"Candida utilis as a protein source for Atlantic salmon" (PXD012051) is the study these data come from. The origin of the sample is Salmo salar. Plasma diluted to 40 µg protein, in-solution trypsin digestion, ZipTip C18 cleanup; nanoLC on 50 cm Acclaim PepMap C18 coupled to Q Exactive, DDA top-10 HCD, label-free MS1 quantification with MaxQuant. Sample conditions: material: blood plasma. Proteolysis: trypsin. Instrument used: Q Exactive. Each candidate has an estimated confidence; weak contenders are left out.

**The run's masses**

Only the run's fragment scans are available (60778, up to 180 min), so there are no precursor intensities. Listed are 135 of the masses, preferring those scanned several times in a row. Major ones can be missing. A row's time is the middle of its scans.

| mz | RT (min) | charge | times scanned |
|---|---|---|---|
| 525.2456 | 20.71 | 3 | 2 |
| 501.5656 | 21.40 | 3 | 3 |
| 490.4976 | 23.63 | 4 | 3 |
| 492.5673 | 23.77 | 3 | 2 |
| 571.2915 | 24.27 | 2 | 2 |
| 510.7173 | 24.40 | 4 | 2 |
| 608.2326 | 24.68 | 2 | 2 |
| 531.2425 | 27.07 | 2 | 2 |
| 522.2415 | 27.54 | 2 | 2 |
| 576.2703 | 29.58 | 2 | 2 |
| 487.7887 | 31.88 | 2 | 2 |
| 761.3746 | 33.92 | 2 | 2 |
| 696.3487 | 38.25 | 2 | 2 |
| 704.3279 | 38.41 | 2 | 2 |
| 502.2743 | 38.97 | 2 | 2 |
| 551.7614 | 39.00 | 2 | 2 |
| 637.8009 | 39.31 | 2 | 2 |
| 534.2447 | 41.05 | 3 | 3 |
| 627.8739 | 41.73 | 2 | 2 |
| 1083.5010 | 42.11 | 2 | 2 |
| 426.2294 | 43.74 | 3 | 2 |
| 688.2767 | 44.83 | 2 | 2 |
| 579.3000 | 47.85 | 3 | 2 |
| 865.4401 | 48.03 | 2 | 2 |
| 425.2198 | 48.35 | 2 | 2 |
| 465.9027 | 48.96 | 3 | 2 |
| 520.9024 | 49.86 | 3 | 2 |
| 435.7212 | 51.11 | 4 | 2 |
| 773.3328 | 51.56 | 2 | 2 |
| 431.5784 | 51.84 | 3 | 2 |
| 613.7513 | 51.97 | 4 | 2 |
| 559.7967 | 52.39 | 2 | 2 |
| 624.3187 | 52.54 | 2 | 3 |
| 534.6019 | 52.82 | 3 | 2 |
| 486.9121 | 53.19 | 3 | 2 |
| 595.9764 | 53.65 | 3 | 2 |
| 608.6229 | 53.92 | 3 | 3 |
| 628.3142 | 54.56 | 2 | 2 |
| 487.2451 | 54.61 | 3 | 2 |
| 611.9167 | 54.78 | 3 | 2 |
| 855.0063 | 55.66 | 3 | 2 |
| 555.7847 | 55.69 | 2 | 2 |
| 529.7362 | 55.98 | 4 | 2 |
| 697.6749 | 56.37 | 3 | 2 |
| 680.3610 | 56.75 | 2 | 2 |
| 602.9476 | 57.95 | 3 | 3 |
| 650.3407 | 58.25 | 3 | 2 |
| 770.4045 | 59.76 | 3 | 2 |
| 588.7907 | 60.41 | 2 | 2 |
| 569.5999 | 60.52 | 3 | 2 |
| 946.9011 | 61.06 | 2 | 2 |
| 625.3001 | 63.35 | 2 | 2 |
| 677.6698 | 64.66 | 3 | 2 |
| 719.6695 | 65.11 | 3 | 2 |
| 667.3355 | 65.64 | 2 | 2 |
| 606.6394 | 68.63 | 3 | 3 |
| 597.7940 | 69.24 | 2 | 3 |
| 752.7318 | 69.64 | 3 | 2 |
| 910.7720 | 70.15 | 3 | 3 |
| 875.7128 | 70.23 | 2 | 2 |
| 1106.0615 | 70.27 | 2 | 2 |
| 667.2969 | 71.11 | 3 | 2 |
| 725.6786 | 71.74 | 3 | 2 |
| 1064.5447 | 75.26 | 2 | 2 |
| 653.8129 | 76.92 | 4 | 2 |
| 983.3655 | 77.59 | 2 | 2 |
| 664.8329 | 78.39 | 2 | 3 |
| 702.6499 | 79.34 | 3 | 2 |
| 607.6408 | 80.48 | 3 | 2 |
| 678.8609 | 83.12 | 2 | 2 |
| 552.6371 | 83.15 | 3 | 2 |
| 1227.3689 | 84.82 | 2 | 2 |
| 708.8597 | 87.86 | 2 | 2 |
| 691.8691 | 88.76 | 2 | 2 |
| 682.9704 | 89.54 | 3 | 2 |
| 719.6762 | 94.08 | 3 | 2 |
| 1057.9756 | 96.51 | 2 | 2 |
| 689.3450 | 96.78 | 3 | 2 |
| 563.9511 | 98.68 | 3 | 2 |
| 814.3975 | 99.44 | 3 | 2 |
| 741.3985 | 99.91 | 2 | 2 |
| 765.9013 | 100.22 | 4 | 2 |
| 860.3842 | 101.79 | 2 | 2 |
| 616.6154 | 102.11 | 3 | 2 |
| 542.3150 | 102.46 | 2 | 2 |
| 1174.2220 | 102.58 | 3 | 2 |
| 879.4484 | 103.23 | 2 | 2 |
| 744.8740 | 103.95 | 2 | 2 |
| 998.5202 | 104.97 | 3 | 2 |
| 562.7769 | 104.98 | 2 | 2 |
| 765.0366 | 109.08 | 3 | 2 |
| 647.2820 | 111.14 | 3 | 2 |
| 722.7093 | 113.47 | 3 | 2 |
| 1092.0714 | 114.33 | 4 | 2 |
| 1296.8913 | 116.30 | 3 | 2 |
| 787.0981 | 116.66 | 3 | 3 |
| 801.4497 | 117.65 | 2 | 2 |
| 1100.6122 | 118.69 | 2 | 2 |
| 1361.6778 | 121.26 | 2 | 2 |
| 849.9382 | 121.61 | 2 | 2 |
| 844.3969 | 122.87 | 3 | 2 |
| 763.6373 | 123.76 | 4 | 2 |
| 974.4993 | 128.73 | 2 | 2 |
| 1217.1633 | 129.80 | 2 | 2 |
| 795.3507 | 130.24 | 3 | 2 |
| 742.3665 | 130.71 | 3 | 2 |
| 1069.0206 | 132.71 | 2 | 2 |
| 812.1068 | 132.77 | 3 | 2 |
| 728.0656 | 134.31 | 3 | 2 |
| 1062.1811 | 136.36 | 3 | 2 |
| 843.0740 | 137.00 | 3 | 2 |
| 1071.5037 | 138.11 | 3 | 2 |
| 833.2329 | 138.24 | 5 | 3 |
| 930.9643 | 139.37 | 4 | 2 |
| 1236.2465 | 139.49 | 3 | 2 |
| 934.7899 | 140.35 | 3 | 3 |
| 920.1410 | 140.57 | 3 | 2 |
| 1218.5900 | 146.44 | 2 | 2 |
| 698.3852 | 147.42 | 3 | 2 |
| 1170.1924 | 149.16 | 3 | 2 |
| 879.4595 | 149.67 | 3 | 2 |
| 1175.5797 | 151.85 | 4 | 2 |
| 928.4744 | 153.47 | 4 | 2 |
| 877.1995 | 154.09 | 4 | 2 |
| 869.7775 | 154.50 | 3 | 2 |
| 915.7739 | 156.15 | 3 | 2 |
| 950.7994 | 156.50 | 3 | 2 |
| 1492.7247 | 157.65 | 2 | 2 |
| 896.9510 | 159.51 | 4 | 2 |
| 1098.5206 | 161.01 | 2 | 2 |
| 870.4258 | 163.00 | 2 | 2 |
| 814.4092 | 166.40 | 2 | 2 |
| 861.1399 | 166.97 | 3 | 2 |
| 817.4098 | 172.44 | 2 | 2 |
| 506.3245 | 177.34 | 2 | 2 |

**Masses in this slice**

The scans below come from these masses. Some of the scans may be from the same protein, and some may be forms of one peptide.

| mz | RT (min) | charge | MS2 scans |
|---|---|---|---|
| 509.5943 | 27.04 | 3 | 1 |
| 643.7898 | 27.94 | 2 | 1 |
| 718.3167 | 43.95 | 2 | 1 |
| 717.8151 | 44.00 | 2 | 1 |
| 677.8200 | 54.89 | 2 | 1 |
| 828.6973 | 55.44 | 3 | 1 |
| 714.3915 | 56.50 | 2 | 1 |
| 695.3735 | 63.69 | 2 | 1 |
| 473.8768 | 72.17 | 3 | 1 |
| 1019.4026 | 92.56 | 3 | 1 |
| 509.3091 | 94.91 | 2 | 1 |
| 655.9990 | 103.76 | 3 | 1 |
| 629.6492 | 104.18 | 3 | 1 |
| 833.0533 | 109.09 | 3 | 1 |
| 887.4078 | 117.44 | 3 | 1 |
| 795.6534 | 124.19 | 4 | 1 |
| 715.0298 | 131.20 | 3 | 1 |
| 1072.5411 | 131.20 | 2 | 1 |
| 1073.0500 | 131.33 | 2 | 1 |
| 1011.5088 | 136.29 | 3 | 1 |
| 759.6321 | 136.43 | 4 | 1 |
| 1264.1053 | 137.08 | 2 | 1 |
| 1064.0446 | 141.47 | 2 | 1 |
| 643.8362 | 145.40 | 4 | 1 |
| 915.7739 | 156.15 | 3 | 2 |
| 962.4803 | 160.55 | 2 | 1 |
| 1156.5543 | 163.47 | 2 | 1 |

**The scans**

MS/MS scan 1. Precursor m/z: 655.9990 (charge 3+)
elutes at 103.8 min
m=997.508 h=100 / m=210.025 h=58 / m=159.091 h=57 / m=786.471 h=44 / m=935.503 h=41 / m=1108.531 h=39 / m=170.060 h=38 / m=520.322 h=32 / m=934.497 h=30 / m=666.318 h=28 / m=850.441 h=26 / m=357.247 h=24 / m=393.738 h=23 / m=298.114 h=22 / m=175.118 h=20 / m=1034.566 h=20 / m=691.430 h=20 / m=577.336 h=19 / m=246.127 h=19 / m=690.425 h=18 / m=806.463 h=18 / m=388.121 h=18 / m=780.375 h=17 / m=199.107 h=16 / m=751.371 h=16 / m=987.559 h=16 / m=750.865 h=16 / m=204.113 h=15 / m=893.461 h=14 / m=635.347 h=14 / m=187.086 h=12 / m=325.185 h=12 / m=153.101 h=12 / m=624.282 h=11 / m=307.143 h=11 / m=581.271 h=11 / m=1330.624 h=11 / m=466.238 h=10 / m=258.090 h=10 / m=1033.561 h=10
Fragment matches: 357.247 is y3; 520.322 is y4; 577.336 is y5; 690.425 is y6; 987.559 is y9; 893.461 is y16-H2O++; 581.271 is b5-NH3; 246.127 is a2; 691.430 is y6 isotope
Peptide: C[Carbamidomethyl]IPNLSEYPEAIGYPIK via the M+2 peak
Posterior probability: 85%
Other contenders: C[Carbamidomethyl]IPN[Deamidated]LSEYPEAIGYPIK via the M+1 peak (5%)
A deamidated peptide is hard to tell from a heavier isotope of the unmodified one.
From: Properdin (LOC106566833, A0A1S3LII4)

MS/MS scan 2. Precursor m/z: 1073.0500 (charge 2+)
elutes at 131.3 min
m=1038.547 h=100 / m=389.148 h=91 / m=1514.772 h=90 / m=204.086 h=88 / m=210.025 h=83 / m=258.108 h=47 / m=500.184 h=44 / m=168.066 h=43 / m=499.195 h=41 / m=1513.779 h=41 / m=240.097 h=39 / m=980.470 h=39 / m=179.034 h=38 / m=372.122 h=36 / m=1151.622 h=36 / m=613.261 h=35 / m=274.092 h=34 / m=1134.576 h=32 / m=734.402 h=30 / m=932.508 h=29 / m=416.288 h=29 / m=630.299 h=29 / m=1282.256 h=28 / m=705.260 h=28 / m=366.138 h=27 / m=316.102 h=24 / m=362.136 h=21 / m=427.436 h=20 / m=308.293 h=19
Fragment matches: 416.288 is y4; 1038.547 is y10; 1151.622 is y11; 1513.779 is y14; 389.148 is b3; 630.299 is b5; 372.122 is b3-NH3; 499.195 is b4-H2O; 500.184 is b4-NH3; 613.261 is b5-NH3; 1514.772 is y14 isotope
Peptide: QMEQISQFLTAAESYGVIK via the M+2 peak
Posterior probability: 85%
Other contenders: anything else (15%)
From: a variant or close relative of Transgelin (LOC106612633, A0A1S3SYN1)

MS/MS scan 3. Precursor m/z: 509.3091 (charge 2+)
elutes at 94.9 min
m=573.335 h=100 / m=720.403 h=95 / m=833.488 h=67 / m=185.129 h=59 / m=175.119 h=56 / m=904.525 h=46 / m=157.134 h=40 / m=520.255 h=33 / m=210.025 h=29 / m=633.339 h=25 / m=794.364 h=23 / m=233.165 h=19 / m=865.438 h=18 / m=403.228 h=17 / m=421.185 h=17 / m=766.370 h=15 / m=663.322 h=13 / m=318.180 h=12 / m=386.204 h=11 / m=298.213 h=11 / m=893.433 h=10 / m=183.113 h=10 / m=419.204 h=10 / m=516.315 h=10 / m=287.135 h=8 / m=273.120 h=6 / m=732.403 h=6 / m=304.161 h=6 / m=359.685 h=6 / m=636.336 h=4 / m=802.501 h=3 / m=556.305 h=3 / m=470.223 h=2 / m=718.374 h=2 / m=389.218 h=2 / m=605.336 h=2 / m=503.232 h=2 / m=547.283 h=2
Fragment matches: 175.119 is y1; 304.161 is y2; 403.228 is y3; 516.315 is y4; 573.335 is y5; 720.403 is y6; 833.488 is y7; 904.525 is y8; 185.129 is b2; 298.213 is b3; 287.135 is y2-NH3; 386.204 is y3-NH3; 556.305 is y5-NH3; 157.134 is a2; 318.180 is int LFG; 389.218 is int ALFG
Peptide: IALFGIVER
Posterior probability: 99%
From: Complement C1q-like protein 2 isoform X1 (LOC106599027, A0A1S3QZW3)

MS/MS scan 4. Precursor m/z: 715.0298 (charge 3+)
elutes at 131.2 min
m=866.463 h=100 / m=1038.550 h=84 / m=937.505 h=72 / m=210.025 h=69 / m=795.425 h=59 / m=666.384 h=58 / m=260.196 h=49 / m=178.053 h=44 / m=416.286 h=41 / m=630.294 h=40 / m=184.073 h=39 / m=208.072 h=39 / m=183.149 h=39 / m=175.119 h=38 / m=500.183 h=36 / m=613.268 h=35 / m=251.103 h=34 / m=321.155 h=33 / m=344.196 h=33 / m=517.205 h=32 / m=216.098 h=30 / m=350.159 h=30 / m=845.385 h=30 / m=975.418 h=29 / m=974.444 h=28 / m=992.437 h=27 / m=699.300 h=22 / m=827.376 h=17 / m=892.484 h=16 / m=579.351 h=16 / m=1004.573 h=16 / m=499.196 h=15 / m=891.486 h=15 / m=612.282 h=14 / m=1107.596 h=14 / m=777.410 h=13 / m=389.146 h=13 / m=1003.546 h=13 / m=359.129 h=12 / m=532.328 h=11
Fragment matches: 260.196 is y2; 416.286 is y4; 579.351 is y5; 666.384 is y6; 795.425 is y7; 866.463 is y8; 937.505 is y9; 1038.550 is y10; 389.146 is b3; 517.205 is b4; 630.294 is b5; 845.385 is b7; 992.437 is b8; 777.410 is y7-H2O; 499.196 is b4-H2O; 500.183 is b4-NH3; 612.282 is b5-H2O; 613.268 is b5-NH3; 699.300 is b6-H2O; 827.376 is b7-H2O; 974.444 is b8-H2O; 975.418 is b8-NH3; 216.098 is int SQ; 251.103 is int SY
Peptide: QMEQISQFLTAAESYGVIK
Posterior probability: 99%
From: a variant or close relative of Transgelin (LOC106612633, A0A1S3SYN1)

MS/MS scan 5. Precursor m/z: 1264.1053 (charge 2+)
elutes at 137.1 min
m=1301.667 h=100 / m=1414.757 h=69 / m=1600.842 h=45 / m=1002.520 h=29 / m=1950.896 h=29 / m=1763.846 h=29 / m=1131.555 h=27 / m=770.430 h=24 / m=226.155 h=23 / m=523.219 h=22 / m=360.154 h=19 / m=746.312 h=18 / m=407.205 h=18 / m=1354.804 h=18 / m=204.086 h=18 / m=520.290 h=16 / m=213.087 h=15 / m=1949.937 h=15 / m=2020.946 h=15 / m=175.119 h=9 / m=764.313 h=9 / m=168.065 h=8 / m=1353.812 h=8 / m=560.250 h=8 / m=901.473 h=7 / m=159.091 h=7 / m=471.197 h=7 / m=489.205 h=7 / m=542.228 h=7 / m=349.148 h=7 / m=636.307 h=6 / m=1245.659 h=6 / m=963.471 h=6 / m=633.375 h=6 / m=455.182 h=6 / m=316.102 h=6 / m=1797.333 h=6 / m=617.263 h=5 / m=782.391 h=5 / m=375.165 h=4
Fragment matches: 175.119 is y1; 407.205 is y3; 520.290 is y4; 633.375 is y5; 770.430 is y6; 901.473 is y7; 1002.520 is y8; 1131.555 is y9; 1301.667 is y11; 1414.757 is y12; 1600.842 is y13; 1949.937 is y16; 349.148 is b4; 764.313 is b9; 489.205 is b6-H2O; 560.250 is b7-H2O; 617.263 is b8-H2O; 746.312 is b9-H2O; 159.091 is Imm-W
Peptide: SGFGSAAGEYWLGLETMHLLTMR
Posterior probability: 99%
From: Microfibril-associated glycoprotein 4 isoform X2 (LOC106591551, A0A1S3QFM1)

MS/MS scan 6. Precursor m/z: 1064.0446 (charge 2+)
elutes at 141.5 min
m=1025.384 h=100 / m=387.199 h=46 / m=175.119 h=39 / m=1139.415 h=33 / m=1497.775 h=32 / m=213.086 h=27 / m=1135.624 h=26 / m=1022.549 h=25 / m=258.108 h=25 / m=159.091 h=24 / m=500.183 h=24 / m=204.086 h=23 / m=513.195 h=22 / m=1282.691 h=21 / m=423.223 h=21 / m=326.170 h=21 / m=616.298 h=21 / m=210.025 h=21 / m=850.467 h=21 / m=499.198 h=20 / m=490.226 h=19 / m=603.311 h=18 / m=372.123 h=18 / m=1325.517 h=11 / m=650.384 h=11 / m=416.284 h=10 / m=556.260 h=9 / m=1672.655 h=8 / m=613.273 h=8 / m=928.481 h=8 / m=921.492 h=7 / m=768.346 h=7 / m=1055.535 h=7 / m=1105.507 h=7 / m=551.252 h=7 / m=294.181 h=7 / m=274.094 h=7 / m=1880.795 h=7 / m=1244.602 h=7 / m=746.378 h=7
Fragment matches: 416.284 is y4; 650.384 is y6; 850.467 is y8; 921.492 is y9; 1022.549 is y10; 1135.624 is y11; 1282.691 is y12; 1497.775 is y14; 1105.507 is b9; 372.123 is b3-NH3; 499.198 is b4-H2O; 500.183 is b4-NH3; 613.273 is b5-NH3; 1055.535 is parent-NH3++
Peptide: QMEQISQFLTAAESFGVIK
Posterior probability: 90%
From: Transgelin (LOC106612633, A0A1S3SYN1)

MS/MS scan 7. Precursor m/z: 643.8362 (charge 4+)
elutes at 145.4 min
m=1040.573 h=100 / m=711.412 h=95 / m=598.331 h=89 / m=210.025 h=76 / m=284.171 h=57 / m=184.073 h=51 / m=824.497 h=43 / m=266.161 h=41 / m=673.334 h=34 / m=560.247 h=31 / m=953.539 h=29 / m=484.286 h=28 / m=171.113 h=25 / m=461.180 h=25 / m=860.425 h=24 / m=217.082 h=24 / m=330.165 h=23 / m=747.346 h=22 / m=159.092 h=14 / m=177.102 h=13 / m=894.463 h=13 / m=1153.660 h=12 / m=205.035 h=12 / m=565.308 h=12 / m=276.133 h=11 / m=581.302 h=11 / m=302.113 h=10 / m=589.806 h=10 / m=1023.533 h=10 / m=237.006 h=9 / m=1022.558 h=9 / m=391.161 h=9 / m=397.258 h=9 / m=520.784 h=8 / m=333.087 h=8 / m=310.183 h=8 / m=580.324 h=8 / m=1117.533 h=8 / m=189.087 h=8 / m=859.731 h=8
Fragment matches: 284.171 is y2; 397.258 is y3; 484.286 is y4; 598.331 is y5; 711.412 is y6; 824.497 is y7; 953.539 is y8; 1040.573 is y9; 520.784 is y9++; 1153.660 is y10; 171.113 is b2; 747.346 is b6; 860.425 is b7; 266.161 is y2-H2O; 580.324 is y5-H2O; 581.302 is y5-NH3; 1022.558 is y9-H2O; 1023.533 is y9-NH3; 189.087 is int SE-CO; 217.082 is int SE; 276.133 is int FQ; 302.113 is int DW; 330.165 is int LSE; 333.087 is int DGC[Carbamidomethyl]; 391.161 is int FQD; 461.180 is int KDGC[Carbamidomethyl]; 159.092 is Imm-W
Peptide: LGFQDWLKDGC[Carbamidomethyl]VLSELINSLHK
Posterior probability: 99%
From: Transgelin (LOC106612633, A0A1S3SYN1)

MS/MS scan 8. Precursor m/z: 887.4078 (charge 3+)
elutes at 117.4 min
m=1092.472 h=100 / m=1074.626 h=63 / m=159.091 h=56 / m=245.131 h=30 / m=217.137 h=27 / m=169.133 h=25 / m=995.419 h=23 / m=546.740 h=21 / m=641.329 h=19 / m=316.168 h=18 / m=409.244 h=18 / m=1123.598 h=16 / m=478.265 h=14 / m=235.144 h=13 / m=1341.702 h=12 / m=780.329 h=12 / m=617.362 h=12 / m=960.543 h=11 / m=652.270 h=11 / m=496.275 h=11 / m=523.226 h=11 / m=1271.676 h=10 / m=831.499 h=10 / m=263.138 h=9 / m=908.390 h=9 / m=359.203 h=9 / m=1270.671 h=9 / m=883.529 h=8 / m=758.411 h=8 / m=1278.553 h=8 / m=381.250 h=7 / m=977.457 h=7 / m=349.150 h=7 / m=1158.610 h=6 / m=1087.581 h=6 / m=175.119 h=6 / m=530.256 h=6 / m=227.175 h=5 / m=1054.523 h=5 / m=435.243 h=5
Fragment matches: 175.119 is y1; 523.226 is y4; 652.270 is y5; 780.329 is y6; 908.390 is y7; 995.419 is y8; 1092.472 is y9; 546.740 is y9++; 1278.553 is y10; 263.138 is b2; 245.131 is b2-H2O; 235.144 is a2; 159.091 is Imm-W
Peptide: YVLGEQTWIEYWPSQQEC[Carbamidomethyl]TSR
Posterior probability: 99%
From: Complement C3 (LOC106595495, A0A1S3QRL5)

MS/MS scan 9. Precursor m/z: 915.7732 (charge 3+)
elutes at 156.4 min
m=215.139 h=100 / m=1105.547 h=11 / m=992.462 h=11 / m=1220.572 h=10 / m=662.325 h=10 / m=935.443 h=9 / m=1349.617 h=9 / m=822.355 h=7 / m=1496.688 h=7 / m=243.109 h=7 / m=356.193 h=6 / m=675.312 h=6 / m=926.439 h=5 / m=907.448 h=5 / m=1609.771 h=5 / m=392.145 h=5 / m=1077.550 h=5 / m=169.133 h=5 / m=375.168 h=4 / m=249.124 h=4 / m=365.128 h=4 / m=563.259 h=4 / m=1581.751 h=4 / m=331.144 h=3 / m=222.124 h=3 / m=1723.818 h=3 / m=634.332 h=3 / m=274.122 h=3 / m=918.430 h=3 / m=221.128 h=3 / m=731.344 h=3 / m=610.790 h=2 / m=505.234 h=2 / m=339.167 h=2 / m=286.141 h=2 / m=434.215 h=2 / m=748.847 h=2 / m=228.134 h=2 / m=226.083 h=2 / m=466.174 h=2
Fragment matches: 215.139 is y2; 375.168 is y3; 434.215 is b3; 563.259 is b4; 662.325 is b5; 822.355 is b6; 935.443 is b7; 992.462 is b8; 1105.547 is b9; 1220.572 is b10; 610.790 is b10++; 1349.617 is b11; 675.312 is b11++; 1496.688 is b12; 748.847 is b12++; 1609.771 is b13; 1723.818 is b14; 926.439 is b15++; 634.332 is a5; 907.448 is a7; 1077.550 is a9; 221.128 is int TF-CO; 228.134 is int IN; 243.109 is int NQ; 249.124 is int TF; 274.122 is int C[Carbamidomethyl]L; 286.141 is int GID; 331.144 is int C[Carbamidomethyl]LG; 356.193 is int INQ; 365.128 is int FGC[Carbamidomethyl]; 392.145 is int DEF; 466.174 is int TFGC[Carbamidomethyl]; 505.234 is int IDEF
Peptide: NYREVC[Carbamidomethyl]LGIDEFINQITTFGC[Carbamidomethyl]PV
Posterior probability: 99%
From: Complement C3 (LOC106595495, A0A1S3QRL5)

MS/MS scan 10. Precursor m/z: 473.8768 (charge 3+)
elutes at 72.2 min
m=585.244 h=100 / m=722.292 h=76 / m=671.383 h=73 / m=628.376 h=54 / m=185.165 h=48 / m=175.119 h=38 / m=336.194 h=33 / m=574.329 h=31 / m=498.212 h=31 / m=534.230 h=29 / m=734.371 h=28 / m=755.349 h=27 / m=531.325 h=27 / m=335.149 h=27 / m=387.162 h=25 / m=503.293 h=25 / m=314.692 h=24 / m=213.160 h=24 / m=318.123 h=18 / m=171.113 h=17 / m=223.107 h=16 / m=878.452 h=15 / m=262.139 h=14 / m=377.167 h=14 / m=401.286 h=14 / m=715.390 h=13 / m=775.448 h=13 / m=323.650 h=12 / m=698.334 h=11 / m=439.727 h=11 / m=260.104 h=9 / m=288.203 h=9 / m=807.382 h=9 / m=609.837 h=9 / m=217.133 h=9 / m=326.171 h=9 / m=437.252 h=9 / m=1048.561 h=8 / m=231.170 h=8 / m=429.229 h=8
Fragment matches: 175.119 is y1; 335.149 is y2; 498.212 is y3; 585.244 is y4; 698.334 is y5; 755.349 is y6; 387.162 is b3; 534.230 is b4; 722.292 is b6; 318.123 is y2-NH3
Peptide: N[Deamidated]RDFMGLSYC[Carbamidomethyl]R
Posterior probability: 98%
From: Complement C3 (LOC106595495, A0A1S3QRL5)

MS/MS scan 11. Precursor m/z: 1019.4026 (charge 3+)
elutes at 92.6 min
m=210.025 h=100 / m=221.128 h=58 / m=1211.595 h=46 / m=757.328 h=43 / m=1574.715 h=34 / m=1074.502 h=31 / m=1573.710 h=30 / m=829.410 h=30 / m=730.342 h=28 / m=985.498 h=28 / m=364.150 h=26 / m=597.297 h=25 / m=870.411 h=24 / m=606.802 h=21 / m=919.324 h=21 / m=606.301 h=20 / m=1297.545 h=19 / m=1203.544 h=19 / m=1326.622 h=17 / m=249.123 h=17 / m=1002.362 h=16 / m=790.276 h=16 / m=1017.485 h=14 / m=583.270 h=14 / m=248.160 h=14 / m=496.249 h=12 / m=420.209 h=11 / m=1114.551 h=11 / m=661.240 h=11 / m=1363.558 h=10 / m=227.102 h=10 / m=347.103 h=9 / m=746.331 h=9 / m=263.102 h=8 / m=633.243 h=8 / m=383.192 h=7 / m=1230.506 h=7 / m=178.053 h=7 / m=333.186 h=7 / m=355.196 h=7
Fragment matches: nothing assigned
Peptide: unknown

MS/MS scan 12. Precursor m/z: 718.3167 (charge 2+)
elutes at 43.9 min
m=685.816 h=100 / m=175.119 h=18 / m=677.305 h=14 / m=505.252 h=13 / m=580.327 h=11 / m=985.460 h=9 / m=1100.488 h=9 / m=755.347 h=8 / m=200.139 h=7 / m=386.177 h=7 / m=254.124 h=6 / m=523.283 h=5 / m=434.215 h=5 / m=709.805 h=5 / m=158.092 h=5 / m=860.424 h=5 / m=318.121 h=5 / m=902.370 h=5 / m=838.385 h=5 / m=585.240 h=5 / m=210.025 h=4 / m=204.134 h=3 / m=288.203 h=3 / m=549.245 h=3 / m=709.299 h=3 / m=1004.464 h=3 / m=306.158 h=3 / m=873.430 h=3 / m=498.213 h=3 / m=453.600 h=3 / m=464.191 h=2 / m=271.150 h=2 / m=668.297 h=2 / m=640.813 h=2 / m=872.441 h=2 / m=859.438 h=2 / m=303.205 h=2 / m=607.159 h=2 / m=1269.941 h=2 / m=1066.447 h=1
Fragment matches: 175.119 is y1; 498.213 is y3; 585.240 is y4; 755.347 is y6; 902.370 is y7; 271.150 is b2; 386.177 is b3; 1100.488 is b9; 158.092 is y1-NH3; 318.121 is y2-NH3; 838.385 is y7-CH4SO; 254.124 is b2-NH3; 685.816 is parent-CH4SO++; 709.299 is parent-NH3++; 709.805 is parent-NH3++ isotope
Peptide: NRDFM[Oxidation]GLSYC[Carbamidomethyl]R via the M+1 peak
Posterior probability: 99%
From: Complement C3 (LOC106595495, A0A1S3QRL5)

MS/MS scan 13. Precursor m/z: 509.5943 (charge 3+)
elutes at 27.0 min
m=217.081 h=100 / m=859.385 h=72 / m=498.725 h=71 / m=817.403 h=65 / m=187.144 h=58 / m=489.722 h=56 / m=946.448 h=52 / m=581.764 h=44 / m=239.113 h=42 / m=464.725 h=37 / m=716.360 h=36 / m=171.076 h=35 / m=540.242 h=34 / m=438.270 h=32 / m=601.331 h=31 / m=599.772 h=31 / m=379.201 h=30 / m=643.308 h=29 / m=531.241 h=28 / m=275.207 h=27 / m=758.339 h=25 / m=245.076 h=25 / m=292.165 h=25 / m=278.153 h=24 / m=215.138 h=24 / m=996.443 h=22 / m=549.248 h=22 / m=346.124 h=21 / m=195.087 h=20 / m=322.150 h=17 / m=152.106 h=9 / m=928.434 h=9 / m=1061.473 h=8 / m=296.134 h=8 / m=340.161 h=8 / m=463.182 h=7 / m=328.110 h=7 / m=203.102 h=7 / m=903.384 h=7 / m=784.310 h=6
Fragment matches: 278.153 is y2; 379.201 is y3; 643.308 is y5; 758.339 is y6; 859.385 is y7; 996.443 is y8; 498.725 is y8++; 549.248 is y9++; 599.772 is y10++; 489.722 is y8-H2O++; 540.242 is y9-H2O++; 322.150 is int TTH-H2O; 340.161 is int TTH
Peptide: SKLTTHTDTYTMK
Posterior probability: 90%
From: Complement C3 (LOC106595495, A0A1S3QRL5)

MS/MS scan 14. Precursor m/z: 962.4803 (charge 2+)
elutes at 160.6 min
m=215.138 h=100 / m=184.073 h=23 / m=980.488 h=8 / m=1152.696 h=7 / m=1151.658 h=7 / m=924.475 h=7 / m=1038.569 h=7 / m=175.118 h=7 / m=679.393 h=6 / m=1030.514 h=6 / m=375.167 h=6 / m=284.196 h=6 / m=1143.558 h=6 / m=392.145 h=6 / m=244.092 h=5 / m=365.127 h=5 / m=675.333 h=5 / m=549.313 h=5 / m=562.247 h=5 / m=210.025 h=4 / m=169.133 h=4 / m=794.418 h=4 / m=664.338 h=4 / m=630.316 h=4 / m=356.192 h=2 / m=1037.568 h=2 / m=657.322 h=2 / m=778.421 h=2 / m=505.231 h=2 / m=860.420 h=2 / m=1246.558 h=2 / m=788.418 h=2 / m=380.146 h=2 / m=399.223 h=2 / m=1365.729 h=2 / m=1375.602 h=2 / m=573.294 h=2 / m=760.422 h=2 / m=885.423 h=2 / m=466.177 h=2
Relative to scan 9, the neutral mass is about 821.35 Da lighter. Shared peaks include that scan's y2 and y3. Shifted by that mass: scan 9's b9 to 284.196 (b3 here), b10 to 399.223 (b4 here), b12 to 675.333 (b6 here), b13 to 788.418 (b7 here).
Fragment matches: 215.138 is y2; 375.167 is y3; 284.196 is b3; 399.223 is b4; 675.333 is b6; 788.418 is b7; 1030.514 is b9; 657.322 is b6-H2O; 760.422 is a7; 356.192 is int INQ; 365.127 is int FGC[Carbamidomethyl]; 392.145 is int DEF; 466.177 is int TFGC[Carbamidomethyl]; 505.231 is int IDEF
Peptide: LGIDEFINQITTFGC[Carbamidomethyl]PV
Posterior probability: 90%
From: Complement C3 (LOC106595495, A0A1S3QRL5)

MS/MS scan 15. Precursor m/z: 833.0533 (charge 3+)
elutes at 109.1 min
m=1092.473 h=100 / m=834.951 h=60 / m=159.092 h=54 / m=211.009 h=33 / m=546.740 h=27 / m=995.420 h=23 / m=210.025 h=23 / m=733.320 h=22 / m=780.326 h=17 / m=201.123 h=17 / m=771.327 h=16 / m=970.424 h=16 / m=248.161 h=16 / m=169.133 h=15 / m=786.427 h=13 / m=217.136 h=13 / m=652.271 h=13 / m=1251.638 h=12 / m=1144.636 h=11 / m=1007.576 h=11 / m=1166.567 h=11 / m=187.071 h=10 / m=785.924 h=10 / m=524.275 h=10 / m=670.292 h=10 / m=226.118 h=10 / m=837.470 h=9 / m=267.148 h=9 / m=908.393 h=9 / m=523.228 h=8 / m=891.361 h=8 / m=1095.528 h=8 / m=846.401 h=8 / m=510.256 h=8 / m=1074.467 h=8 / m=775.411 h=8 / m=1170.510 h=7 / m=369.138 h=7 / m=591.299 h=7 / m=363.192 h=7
Against scan 8, this peptide measures about 163.06 Da lighter. Shared peaks include scan 8's y4, y5, y6, y7, y8, y9 and y9++.
Fragment matches: 523.228 is y4; 652.271 is y5; 780.326 is y6; 908.393 is y7; 995.420 is y8; 1092.473 is y9; 546.740 is y9++; 891.361 is y7-NH3; 1074.467 is y9-H2O; 510.256 is b5-NH3; 187.071 is int GE; 159.092 is Imm-W
Peptide: VLGEQTWIEYWPSQQEC[Carbamidomethyl]TSR
Posterior probability: 90%
From: Complement C3 (LOC106595495, A0A1S3QRL5)

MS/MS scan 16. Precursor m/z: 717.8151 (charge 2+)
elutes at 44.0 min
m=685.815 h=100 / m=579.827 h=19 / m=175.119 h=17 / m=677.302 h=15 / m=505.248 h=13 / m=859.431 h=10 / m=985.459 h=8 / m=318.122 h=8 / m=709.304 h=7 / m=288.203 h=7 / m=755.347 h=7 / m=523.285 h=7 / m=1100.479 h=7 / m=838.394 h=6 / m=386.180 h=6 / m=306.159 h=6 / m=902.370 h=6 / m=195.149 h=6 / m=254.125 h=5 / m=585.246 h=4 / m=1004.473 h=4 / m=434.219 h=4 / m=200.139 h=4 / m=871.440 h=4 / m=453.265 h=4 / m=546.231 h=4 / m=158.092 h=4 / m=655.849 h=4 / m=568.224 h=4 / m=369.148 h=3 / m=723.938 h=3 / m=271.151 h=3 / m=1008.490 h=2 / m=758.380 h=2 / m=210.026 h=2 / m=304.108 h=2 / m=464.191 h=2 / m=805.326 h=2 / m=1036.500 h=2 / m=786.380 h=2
Relative to scan 10, this peptide measures about 15.01 Da heavier. Shared peaks include that scan's y1, y4 and y6.
Fragment matches: 175.119 is y1; 585.246 is y4; 755.347 is y6; 902.370 is y7; 271.151 is b2; 386.180 is b3; 1100.479 is b9; 158.092 is y1-NH3; 318.122 is y2-NH3; 568.224 is y4-NH3; 985.459 is y8-CH4SO; 254.125 is b2-NH3; 369.148 is b3-NH3; 685.815 is parent-CH4SO++; 709.304 is parent-NH3++
Peptide: NRDFM[Oxidation]GLSYC[Carbamidomethyl]R
Posterior probability: 99%
From: Complement C3 (LOC106595495, A0A1S3QRL5)

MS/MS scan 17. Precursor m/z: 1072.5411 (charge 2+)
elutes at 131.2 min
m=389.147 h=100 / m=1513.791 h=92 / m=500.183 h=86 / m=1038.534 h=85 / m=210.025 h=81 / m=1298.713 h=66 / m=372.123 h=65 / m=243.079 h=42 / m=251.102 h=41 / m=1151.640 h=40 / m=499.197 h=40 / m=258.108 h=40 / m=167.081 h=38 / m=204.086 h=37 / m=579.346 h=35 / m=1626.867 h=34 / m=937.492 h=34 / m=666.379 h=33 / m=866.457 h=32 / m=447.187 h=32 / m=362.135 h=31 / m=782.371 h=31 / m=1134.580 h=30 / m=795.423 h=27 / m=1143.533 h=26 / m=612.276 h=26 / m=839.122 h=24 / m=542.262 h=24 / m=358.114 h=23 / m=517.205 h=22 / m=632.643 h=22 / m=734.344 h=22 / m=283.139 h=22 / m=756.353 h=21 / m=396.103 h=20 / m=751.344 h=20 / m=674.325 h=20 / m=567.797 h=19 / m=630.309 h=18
Fragment matches: 579.346 is y5; 666.379 is y6; 795.423 is y7; 866.457 is y8; 937.492 is y9; 1038.534 is y10; 1151.640 is y11; 1513.791 is y14; 1626.867 is y15; 389.147 is b3; 517.205 is b4; 567.797 is y11-NH3++; 243.079 is b2-NH3; 372.123 is b3-NH3; 499.197 is b4-H2O; 500.183 is b4-NH3; 612.276 is b5-H2O; 251.102 is int SY; 258.108 is int EQ
Peptide: QMEQISQFLTAAESYGVIK via the M+1 peak
Posterior probability: 99%
From: a variant or close relative of Transgelin (LOC106612633, A0A1S3SYN1)

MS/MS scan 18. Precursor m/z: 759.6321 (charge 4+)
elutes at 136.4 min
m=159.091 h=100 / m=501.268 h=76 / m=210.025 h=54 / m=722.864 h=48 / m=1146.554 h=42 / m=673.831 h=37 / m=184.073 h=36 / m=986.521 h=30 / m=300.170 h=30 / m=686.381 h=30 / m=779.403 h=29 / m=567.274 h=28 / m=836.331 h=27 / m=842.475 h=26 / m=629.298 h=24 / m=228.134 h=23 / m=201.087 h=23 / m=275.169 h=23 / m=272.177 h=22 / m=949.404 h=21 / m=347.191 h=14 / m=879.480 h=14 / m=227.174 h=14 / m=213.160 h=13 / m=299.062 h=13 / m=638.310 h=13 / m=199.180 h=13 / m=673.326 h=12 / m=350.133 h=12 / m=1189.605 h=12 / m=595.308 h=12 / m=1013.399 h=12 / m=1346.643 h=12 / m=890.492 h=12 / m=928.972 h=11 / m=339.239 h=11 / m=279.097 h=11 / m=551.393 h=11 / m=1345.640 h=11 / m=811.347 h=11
Fragment matches: 275.169 is y3; 501.268 is y5; 686.381 is y7; 842.475 is y9; 986.521 is y11; 1146.554 is y12; 1345.640 is y14; 673.326 is y14++; 722.864 is y15++; 779.403 is y16++; 279.097 is b2; 350.133 is b3; 836.331 is b7; 949.404 is b8; 629.298 is y13-NH3++; 199.180 is int LL-CO; 201.087 is int AE; 213.160 is int LV; 227.174 is int LL; 228.134 is int VQ; 272.177 is int WI-CO; 300.170 is int WI; 159.091 is Imm-W; 673.831 is y14++ isotope; 1346.643 is y14 isotope
Peptide: YDAEVEELLVQWIVAQC[Carbamidomethyl]GSGVGKPEAGK via the M+3 peak
Posterior probability: 85%
Other contenders: anything else (15%)
From: a variant or close relative of Transgelin (LOC106612633, A0A1S3SYN1)

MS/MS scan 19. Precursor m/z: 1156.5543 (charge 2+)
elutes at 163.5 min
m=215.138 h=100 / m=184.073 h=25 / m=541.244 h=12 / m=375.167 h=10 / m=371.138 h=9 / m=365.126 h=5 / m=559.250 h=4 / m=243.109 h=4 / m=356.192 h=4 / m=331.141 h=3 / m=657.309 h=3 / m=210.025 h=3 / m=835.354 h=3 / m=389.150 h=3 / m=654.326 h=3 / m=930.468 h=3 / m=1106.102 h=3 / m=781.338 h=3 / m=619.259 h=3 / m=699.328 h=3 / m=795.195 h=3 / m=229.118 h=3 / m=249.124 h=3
Relative to scan 9, the neutral mass is about 433.20 Da lighter. The peaks in common include scan 9's y2 and y3. Shifted by that mass: that scan's b5 to 229.118 (b2 here), b6 to 389.150 (b3 here), b8 to 559.250 (b5 here).
Fragment matches: 215.138 is y2; 375.167 is y3; 229.118 is b2; 389.150 is b3; 559.250 is b5; 371.138 is b3-H2O; 541.244 is b5-H2O; 654.326 is b6-H2O; 243.109 is int NQ; 249.124 is int TF; 331.141 is int C[Carbamidomethyl]LG; 356.192 is int INQ; 365.126 is int FGC[Carbamidomethyl]
Peptide: EVC[Carbamidomethyl]LGIDEFINQITTFGC[Carbamidomethyl]PV
Posterior probability: 90%
From: Complement C3 (LOC106595495, A0A1S3QRL5)

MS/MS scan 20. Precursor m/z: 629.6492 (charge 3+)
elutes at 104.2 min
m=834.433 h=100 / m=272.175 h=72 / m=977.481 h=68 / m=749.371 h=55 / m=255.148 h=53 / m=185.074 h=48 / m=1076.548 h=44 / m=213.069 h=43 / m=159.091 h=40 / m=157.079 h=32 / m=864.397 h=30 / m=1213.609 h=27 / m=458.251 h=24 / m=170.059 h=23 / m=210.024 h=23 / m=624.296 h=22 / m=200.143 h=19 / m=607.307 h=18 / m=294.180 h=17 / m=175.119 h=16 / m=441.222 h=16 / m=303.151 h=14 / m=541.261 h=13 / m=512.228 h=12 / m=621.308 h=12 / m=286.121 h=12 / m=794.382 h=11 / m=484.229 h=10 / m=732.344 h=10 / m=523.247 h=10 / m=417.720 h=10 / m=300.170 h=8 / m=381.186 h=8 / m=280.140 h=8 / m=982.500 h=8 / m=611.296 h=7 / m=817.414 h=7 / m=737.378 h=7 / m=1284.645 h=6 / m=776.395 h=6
Fragment matches: 175.119 is y1; 458.251 is y3; 621.308 is y4; 749.371 is y5; 864.397 is y6; 977.481 is y7; 1076.548 is y8; 1213.609 is y9; 607.307 is y9++; 1284.645 is y10; 794.382 is y13++; 300.170 is b2; 441.222 is y3-NH3; 732.344 is y5-NH3; 272.175 is a2; 280.140 is int AAH; 381.186 is int TAAH; 159.091 is Imm-W
Peptide: WIMTAAHVLDQYPWR
Posterior probability: 99%
From: trypsin (LOC106605721, A0ABM3EUG9)

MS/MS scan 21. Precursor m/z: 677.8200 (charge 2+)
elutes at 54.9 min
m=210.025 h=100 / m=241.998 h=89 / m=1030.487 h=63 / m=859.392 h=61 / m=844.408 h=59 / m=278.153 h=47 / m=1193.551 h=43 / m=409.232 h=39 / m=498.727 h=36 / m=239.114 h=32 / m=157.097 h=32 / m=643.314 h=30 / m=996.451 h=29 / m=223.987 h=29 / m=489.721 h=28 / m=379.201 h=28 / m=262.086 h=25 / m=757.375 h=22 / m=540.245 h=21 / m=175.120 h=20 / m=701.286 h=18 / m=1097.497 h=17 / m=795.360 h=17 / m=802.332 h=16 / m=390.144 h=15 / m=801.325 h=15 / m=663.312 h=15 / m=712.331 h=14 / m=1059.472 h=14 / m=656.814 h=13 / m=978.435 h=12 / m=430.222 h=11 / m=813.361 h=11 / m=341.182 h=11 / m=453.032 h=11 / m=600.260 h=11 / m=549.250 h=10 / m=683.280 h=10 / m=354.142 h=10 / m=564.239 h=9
Compared with scan 13, the neutral mass is about 172.14 Da lighter. Shared peaks include that scan's y2, y3, y5, y7, y8, y8++ and y9++.
Fragment matches: 278.153 is y2; 379.201 is y3; 643.314 is y5; 859.392 is y7; 996.451 is y8; 498.727 is y8++; 1097.497 is y9; 549.250 is y9++; 157.097 is b1; 712.331 is b6; 978.435 is y8-H2O; 489.721 is y8-H2O++; 540.245 is y9-H2O++; 341.182 is b3-H2O; 795.360 is b7-H2O; 1059.472 is b9-H2O; 354.142 is int HTD
Peptide: [Carbamyl]-LTTHTDTYTMK
Posterior probability: 85%
Other contenders: anything else (15%)
From: Complement C3 (LOC106595495, A0A1S3QRL5)

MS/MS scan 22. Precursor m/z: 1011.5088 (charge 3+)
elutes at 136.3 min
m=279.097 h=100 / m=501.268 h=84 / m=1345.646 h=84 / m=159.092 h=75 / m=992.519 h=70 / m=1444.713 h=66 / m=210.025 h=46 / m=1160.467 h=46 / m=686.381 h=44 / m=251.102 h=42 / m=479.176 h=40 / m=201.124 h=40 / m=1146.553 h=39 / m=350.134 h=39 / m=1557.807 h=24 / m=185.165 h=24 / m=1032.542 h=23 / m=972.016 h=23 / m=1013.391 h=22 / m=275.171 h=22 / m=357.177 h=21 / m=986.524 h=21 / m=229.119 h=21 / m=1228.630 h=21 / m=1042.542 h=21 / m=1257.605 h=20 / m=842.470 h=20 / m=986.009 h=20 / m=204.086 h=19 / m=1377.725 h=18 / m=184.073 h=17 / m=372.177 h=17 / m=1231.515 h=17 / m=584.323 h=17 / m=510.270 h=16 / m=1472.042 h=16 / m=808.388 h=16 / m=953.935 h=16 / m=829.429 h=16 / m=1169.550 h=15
Fragment matches: 275.171 is y3; 501.268 is y5; 686.381 is y7; 842.470 is y9; 986.524 is y11; 1146.553 is y12; 1345.646 is y14; 1444.713 is y15; 1557.807 is y16; 986.009 is y19++; 1042.542 is y20++; 1377.725 is y26++; 279.097 is b2; 350.134 is b3; 479.176 is b4; 1257.605 is y13-NH3; 251.102 is a2; 201.124 is int EV-CO; 229.119 is int EV; 372.177 is int EEL; 159.092 is Imm-W
Peptide: YDAEVEELLVQWIVAQC[Carbamidomethyl]GSGVGKPEAGK
Posterior probability: 99%
From: a variant or close relative of Transgelin (LOC106612633, A0A1S3SYN1)

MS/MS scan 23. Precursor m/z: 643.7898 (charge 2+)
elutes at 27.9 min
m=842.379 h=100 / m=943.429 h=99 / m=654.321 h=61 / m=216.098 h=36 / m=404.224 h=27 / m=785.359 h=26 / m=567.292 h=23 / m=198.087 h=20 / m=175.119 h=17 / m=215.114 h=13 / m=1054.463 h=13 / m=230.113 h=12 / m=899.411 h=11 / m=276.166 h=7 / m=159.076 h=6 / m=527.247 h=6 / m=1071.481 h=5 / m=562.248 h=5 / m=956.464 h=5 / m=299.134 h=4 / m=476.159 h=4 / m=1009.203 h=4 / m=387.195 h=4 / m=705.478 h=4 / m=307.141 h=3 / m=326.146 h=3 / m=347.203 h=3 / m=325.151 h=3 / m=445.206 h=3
Fragment matches: 175.119 is y1; 276.166 is y2; 347.203 is y3; 404.224 is y4; 567.292 is y5; 654.321 is y6; 785.359 is y7; 842.379 is y8; 943.429 is y9; 1071.481 is y10; 216.098 is b3; 445.206 is b5; 387.195 is y4-NH3; 1054.463 is y10-NH3; 527.247 is y10-H2O++; 198.087 is b3-H2O; 326.146 is b4-H2O; 159.076 is int AS; 230.113 is int QT
Peptide: GASQTGMSYGATR
Posterior probability: 90%
From: Transgelin (LOC106612633, A0A1S3SYN1)

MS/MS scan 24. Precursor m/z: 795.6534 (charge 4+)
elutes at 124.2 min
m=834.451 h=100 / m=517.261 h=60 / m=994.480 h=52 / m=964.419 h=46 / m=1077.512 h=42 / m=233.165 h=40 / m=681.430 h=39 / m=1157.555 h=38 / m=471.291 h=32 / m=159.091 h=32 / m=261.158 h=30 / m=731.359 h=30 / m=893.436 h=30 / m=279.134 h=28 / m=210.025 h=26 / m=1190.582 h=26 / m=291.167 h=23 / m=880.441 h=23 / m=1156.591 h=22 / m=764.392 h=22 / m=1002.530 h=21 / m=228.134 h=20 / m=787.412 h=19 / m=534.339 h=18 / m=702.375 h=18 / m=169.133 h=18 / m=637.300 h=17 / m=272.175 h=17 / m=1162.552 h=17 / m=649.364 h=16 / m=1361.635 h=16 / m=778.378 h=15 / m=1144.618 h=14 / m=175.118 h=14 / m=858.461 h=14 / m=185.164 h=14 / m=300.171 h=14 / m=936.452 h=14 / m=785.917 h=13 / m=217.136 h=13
Fragment matches: 291.167 is y3; 517.261 is y5; 702.375 is y7; 858.461 is y9; 1002.530 is y11; 1162.552 is y12; 1361.635 is y14; 787.412 is y16++; 880.441 is y17++; 964.419 is b8; 1077.512 is b9; 1190.582 is b10; 637.300 is y13-NH3++; 159.091 is Imm-W
Peptide: KYDAEVEELLVQWIVAQC[Carbamidomethyl]GSGVGKPESGK via the M+3 peak
Posterior probability: 60%
Other contenders: KYDAEVEELLVQ[Deamidated]WIVAQC[Carbamidomethyl]GSGVGKPESGK via the M+2 peak (30%)
A deamidated peptide is hard to tell from a heavier isotope of the unmodified one.
From: Transgelin (LOC106612633, A0A1S3SYN1)

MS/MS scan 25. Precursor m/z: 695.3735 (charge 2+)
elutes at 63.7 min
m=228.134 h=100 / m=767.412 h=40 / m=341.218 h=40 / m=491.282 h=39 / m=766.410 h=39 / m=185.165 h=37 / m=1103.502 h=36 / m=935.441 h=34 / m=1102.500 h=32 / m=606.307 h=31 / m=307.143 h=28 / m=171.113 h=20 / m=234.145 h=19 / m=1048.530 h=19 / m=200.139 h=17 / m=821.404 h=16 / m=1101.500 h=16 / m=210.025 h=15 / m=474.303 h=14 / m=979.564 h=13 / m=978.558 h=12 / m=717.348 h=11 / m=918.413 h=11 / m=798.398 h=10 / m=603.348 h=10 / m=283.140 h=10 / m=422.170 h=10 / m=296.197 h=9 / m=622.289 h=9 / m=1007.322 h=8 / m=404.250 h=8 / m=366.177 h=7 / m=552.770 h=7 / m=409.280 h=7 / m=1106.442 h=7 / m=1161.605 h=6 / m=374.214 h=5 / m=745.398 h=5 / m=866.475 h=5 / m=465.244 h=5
Fragment matches: nothing assigned
Peptide: not identified

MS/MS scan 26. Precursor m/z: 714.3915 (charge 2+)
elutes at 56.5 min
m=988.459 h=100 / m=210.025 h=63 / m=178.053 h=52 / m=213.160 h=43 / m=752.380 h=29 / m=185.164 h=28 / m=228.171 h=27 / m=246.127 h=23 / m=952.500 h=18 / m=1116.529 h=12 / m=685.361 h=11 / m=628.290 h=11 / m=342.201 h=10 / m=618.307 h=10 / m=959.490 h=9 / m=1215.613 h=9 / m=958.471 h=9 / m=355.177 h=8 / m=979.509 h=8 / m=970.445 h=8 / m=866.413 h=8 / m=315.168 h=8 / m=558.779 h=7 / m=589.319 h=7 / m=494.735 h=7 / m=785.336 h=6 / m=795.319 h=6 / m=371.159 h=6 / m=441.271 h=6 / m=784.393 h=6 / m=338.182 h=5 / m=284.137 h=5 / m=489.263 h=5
Fragment matches: 489.263 is y5; 618.307 is y6; 988.459 is y10; 494.735 is y10++; 558.779 is y11++; 1215.613 is y12; 213.160 is b2; 315.168 is y3-H2O; 970.445 is y10-H2O; 979.509 is b10-NH3; 185.164 is a2; 228.171 is int VK
Peptide: LVVKPGTDEGVEGK
Posterior probability: 90%
From: Complement C3 (LOC106595495, A0A1S3QRL5)

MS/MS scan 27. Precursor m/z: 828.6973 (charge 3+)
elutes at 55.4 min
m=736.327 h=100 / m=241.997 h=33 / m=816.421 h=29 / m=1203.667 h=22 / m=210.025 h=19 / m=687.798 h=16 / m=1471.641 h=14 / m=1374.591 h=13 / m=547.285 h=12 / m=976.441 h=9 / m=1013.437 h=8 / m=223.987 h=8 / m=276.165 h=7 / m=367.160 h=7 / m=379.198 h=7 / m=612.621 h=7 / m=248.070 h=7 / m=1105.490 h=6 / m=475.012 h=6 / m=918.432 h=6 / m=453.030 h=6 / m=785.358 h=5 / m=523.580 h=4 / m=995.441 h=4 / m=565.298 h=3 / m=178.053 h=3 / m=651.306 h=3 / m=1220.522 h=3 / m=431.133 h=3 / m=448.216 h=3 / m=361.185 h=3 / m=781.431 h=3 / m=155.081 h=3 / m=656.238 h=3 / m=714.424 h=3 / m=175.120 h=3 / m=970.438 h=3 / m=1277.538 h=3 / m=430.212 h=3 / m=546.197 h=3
Fragment matches: 175.120 is y1; 276.165 is y2; 816.421 is y8; 976.441 is y9; 1105.490 is y10; 1220.522 is y11; 1277.538 is y12; 1374.591 is y13; 687.798 is y13++; 1471.641 is y14; 736.327 is y14++; 248.070 is b2; 546.197 is b5; 1013.437 is b10; 431.133 is b4-H2O; 155.081 is int PG; 367.160 is int PPGD; 379.198 is int PPPS; 565.298 is int PPPSSV
Peptide: SC[Carbamidomethyl]SNPPPSSVPPGDEC[Carbamidomethyl]PGLGSETR
Posterior probability: 90%
From: Properdin (LOC106566833, A0A1S3LII4)

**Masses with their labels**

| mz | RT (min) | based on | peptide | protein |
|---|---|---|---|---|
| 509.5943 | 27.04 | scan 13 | SKLTTHTDTYTMK | Complement C3 (A0A1S3QRL5) |
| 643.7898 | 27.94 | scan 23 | GASQTGMSYGATR | Transgelin (A0A1S3SYN1) |
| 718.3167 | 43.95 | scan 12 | NRDFM[Oxidation]GLSYC[Carbamidomethyl]R via the M+1 peak | Complement C3 (A0A1S3QRL5) |
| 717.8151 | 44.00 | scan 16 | NRDFM[Oxidation]GLSYC[Carbamidomethyl]R | Complement C3 (A0A1S3QRL5) |
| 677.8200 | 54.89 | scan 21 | [Carbamyl]-LTTHTDTYTMK | Complement C3 (A0A1S3QRL5) |
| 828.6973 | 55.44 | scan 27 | SC[Carbamidomethyl]SNPPPSSVPPGDEC[Carbamidomethyl]PGLGSETR | Properdin (A0A1S3LII4) |
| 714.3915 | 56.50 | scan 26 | LVVKPGTDEGVEGK | Complement C3 (A0A1S3QRL5) |
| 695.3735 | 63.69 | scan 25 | unknown | - |
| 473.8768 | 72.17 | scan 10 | N[Deamidated]RDFMGLSYC[Carbamidomethyl]R | Complement C3 (A0A1S3QRL5) |
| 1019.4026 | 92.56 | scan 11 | unknown | - |
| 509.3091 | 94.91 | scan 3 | IALFGIVER | Complement C1q-like protein 2 isoform X1 (A0A1S3QZW3) |
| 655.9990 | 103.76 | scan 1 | C[Carbamidomethyl]IPNLSEYPEAIGYPIK via the M+2 peak | Properdin (A0A1S3LII4) |
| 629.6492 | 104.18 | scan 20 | WIMTAAHVLDQYPWR | trypsin (A0ABM3EUG9) |
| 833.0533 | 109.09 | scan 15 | VLGEQTWIEYWPSQQEC[Carbamidomethyl]TSR | Complement C3 (A0A1S3QRL5) |
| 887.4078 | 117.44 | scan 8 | YVLGEQTWIEYWPSQQEC[Carbamidomethyl]TSR | Complement C3 (A0A1S3QRL5) |
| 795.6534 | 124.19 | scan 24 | KYDAEVEELLVQWIVAQC[Carbamidomethyl]GSGVGKPESGK via the M+3 peak (uncertain) | Transgelin (A0A1S3SYN1) |
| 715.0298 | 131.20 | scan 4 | QMEQISQFLTAAESYGVIK | a variant or close relative of Transgelin (A0A1S3SYN1) |
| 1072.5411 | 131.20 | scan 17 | QMEQISQFLTAAESYGVIK via the M+1 peak | a variant or close relative of Transgelin (A0A1S3SYN1) |
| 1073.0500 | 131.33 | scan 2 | QMEQISQFLTAAESYGVIK via the M+2 peak | a variant or close relative of Transgelin (A0A1S3SYN1) |
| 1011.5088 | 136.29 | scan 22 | YDAEVEELLVQWIVAQC[Carbamidomethyl]GSGVGKPEAGK | a variant or close relative of Transgelin (A0A1S3SYN1) |
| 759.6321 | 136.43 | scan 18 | YDAEVEELLVQWIVAQC[Carbamidomethyl]GSGVGKPEAGK via the M+3 peak | a variant or close relative of Transgelin (A0A1S3SYN1) |
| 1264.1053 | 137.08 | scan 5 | SGFGSAAGEYWLGLETMHLLTMR | Microfibril-associated glycoprotein 4 isoform X2 (A0A1S3QFM1) |
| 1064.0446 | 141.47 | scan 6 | QMEQISQFLTAAESFGVIK | Transgelin (A0A1S3SYN1) |
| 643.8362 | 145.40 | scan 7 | LGFQDWLKDGC[Carbamidomethyl]VLSELINSLHK | Transgelin (A0A1S3SYN1) |
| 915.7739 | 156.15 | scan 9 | NYREVC[Carbamidomethyl]LGIDEFINQITTFGC[Carbamidomethyl]PV | Complement C3 (A0A1S3QRL5) |
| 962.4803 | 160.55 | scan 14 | LGIDEFINQITTFGC[Carbamidomethyl]PV | Complement C3 (A0A1S3QRL5) |
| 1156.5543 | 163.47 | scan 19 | EVC[Carbamidomethyl]LGIDEFINQITTFGC[Carbamidomethyl]PV | Complement C3 (A0A1S3QRL5) |

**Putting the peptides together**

- Scans 1 and 27: 2 peptides of Properdin (LOC106566833, A0A1S3LII4). These scans cover residues 215-238 and 398-414 of its 447 residues.
- Scans 2, 4, 6, 7, 17, 18, 22, 23 and 24: 6 peptides of Transgelin (LOC106612633, A0A1S3SYN1) or of its close relatives.
- Scans 8, 9, 10, 12, 13, 14, 15, 16, 19, 21 and 26: 9 peptides of Complement C3 (LOC106595495, A0A1S3QRL5). These scans cover residues 1549-1561, 1564-1588 and 1621-1664 of its 1664 residues.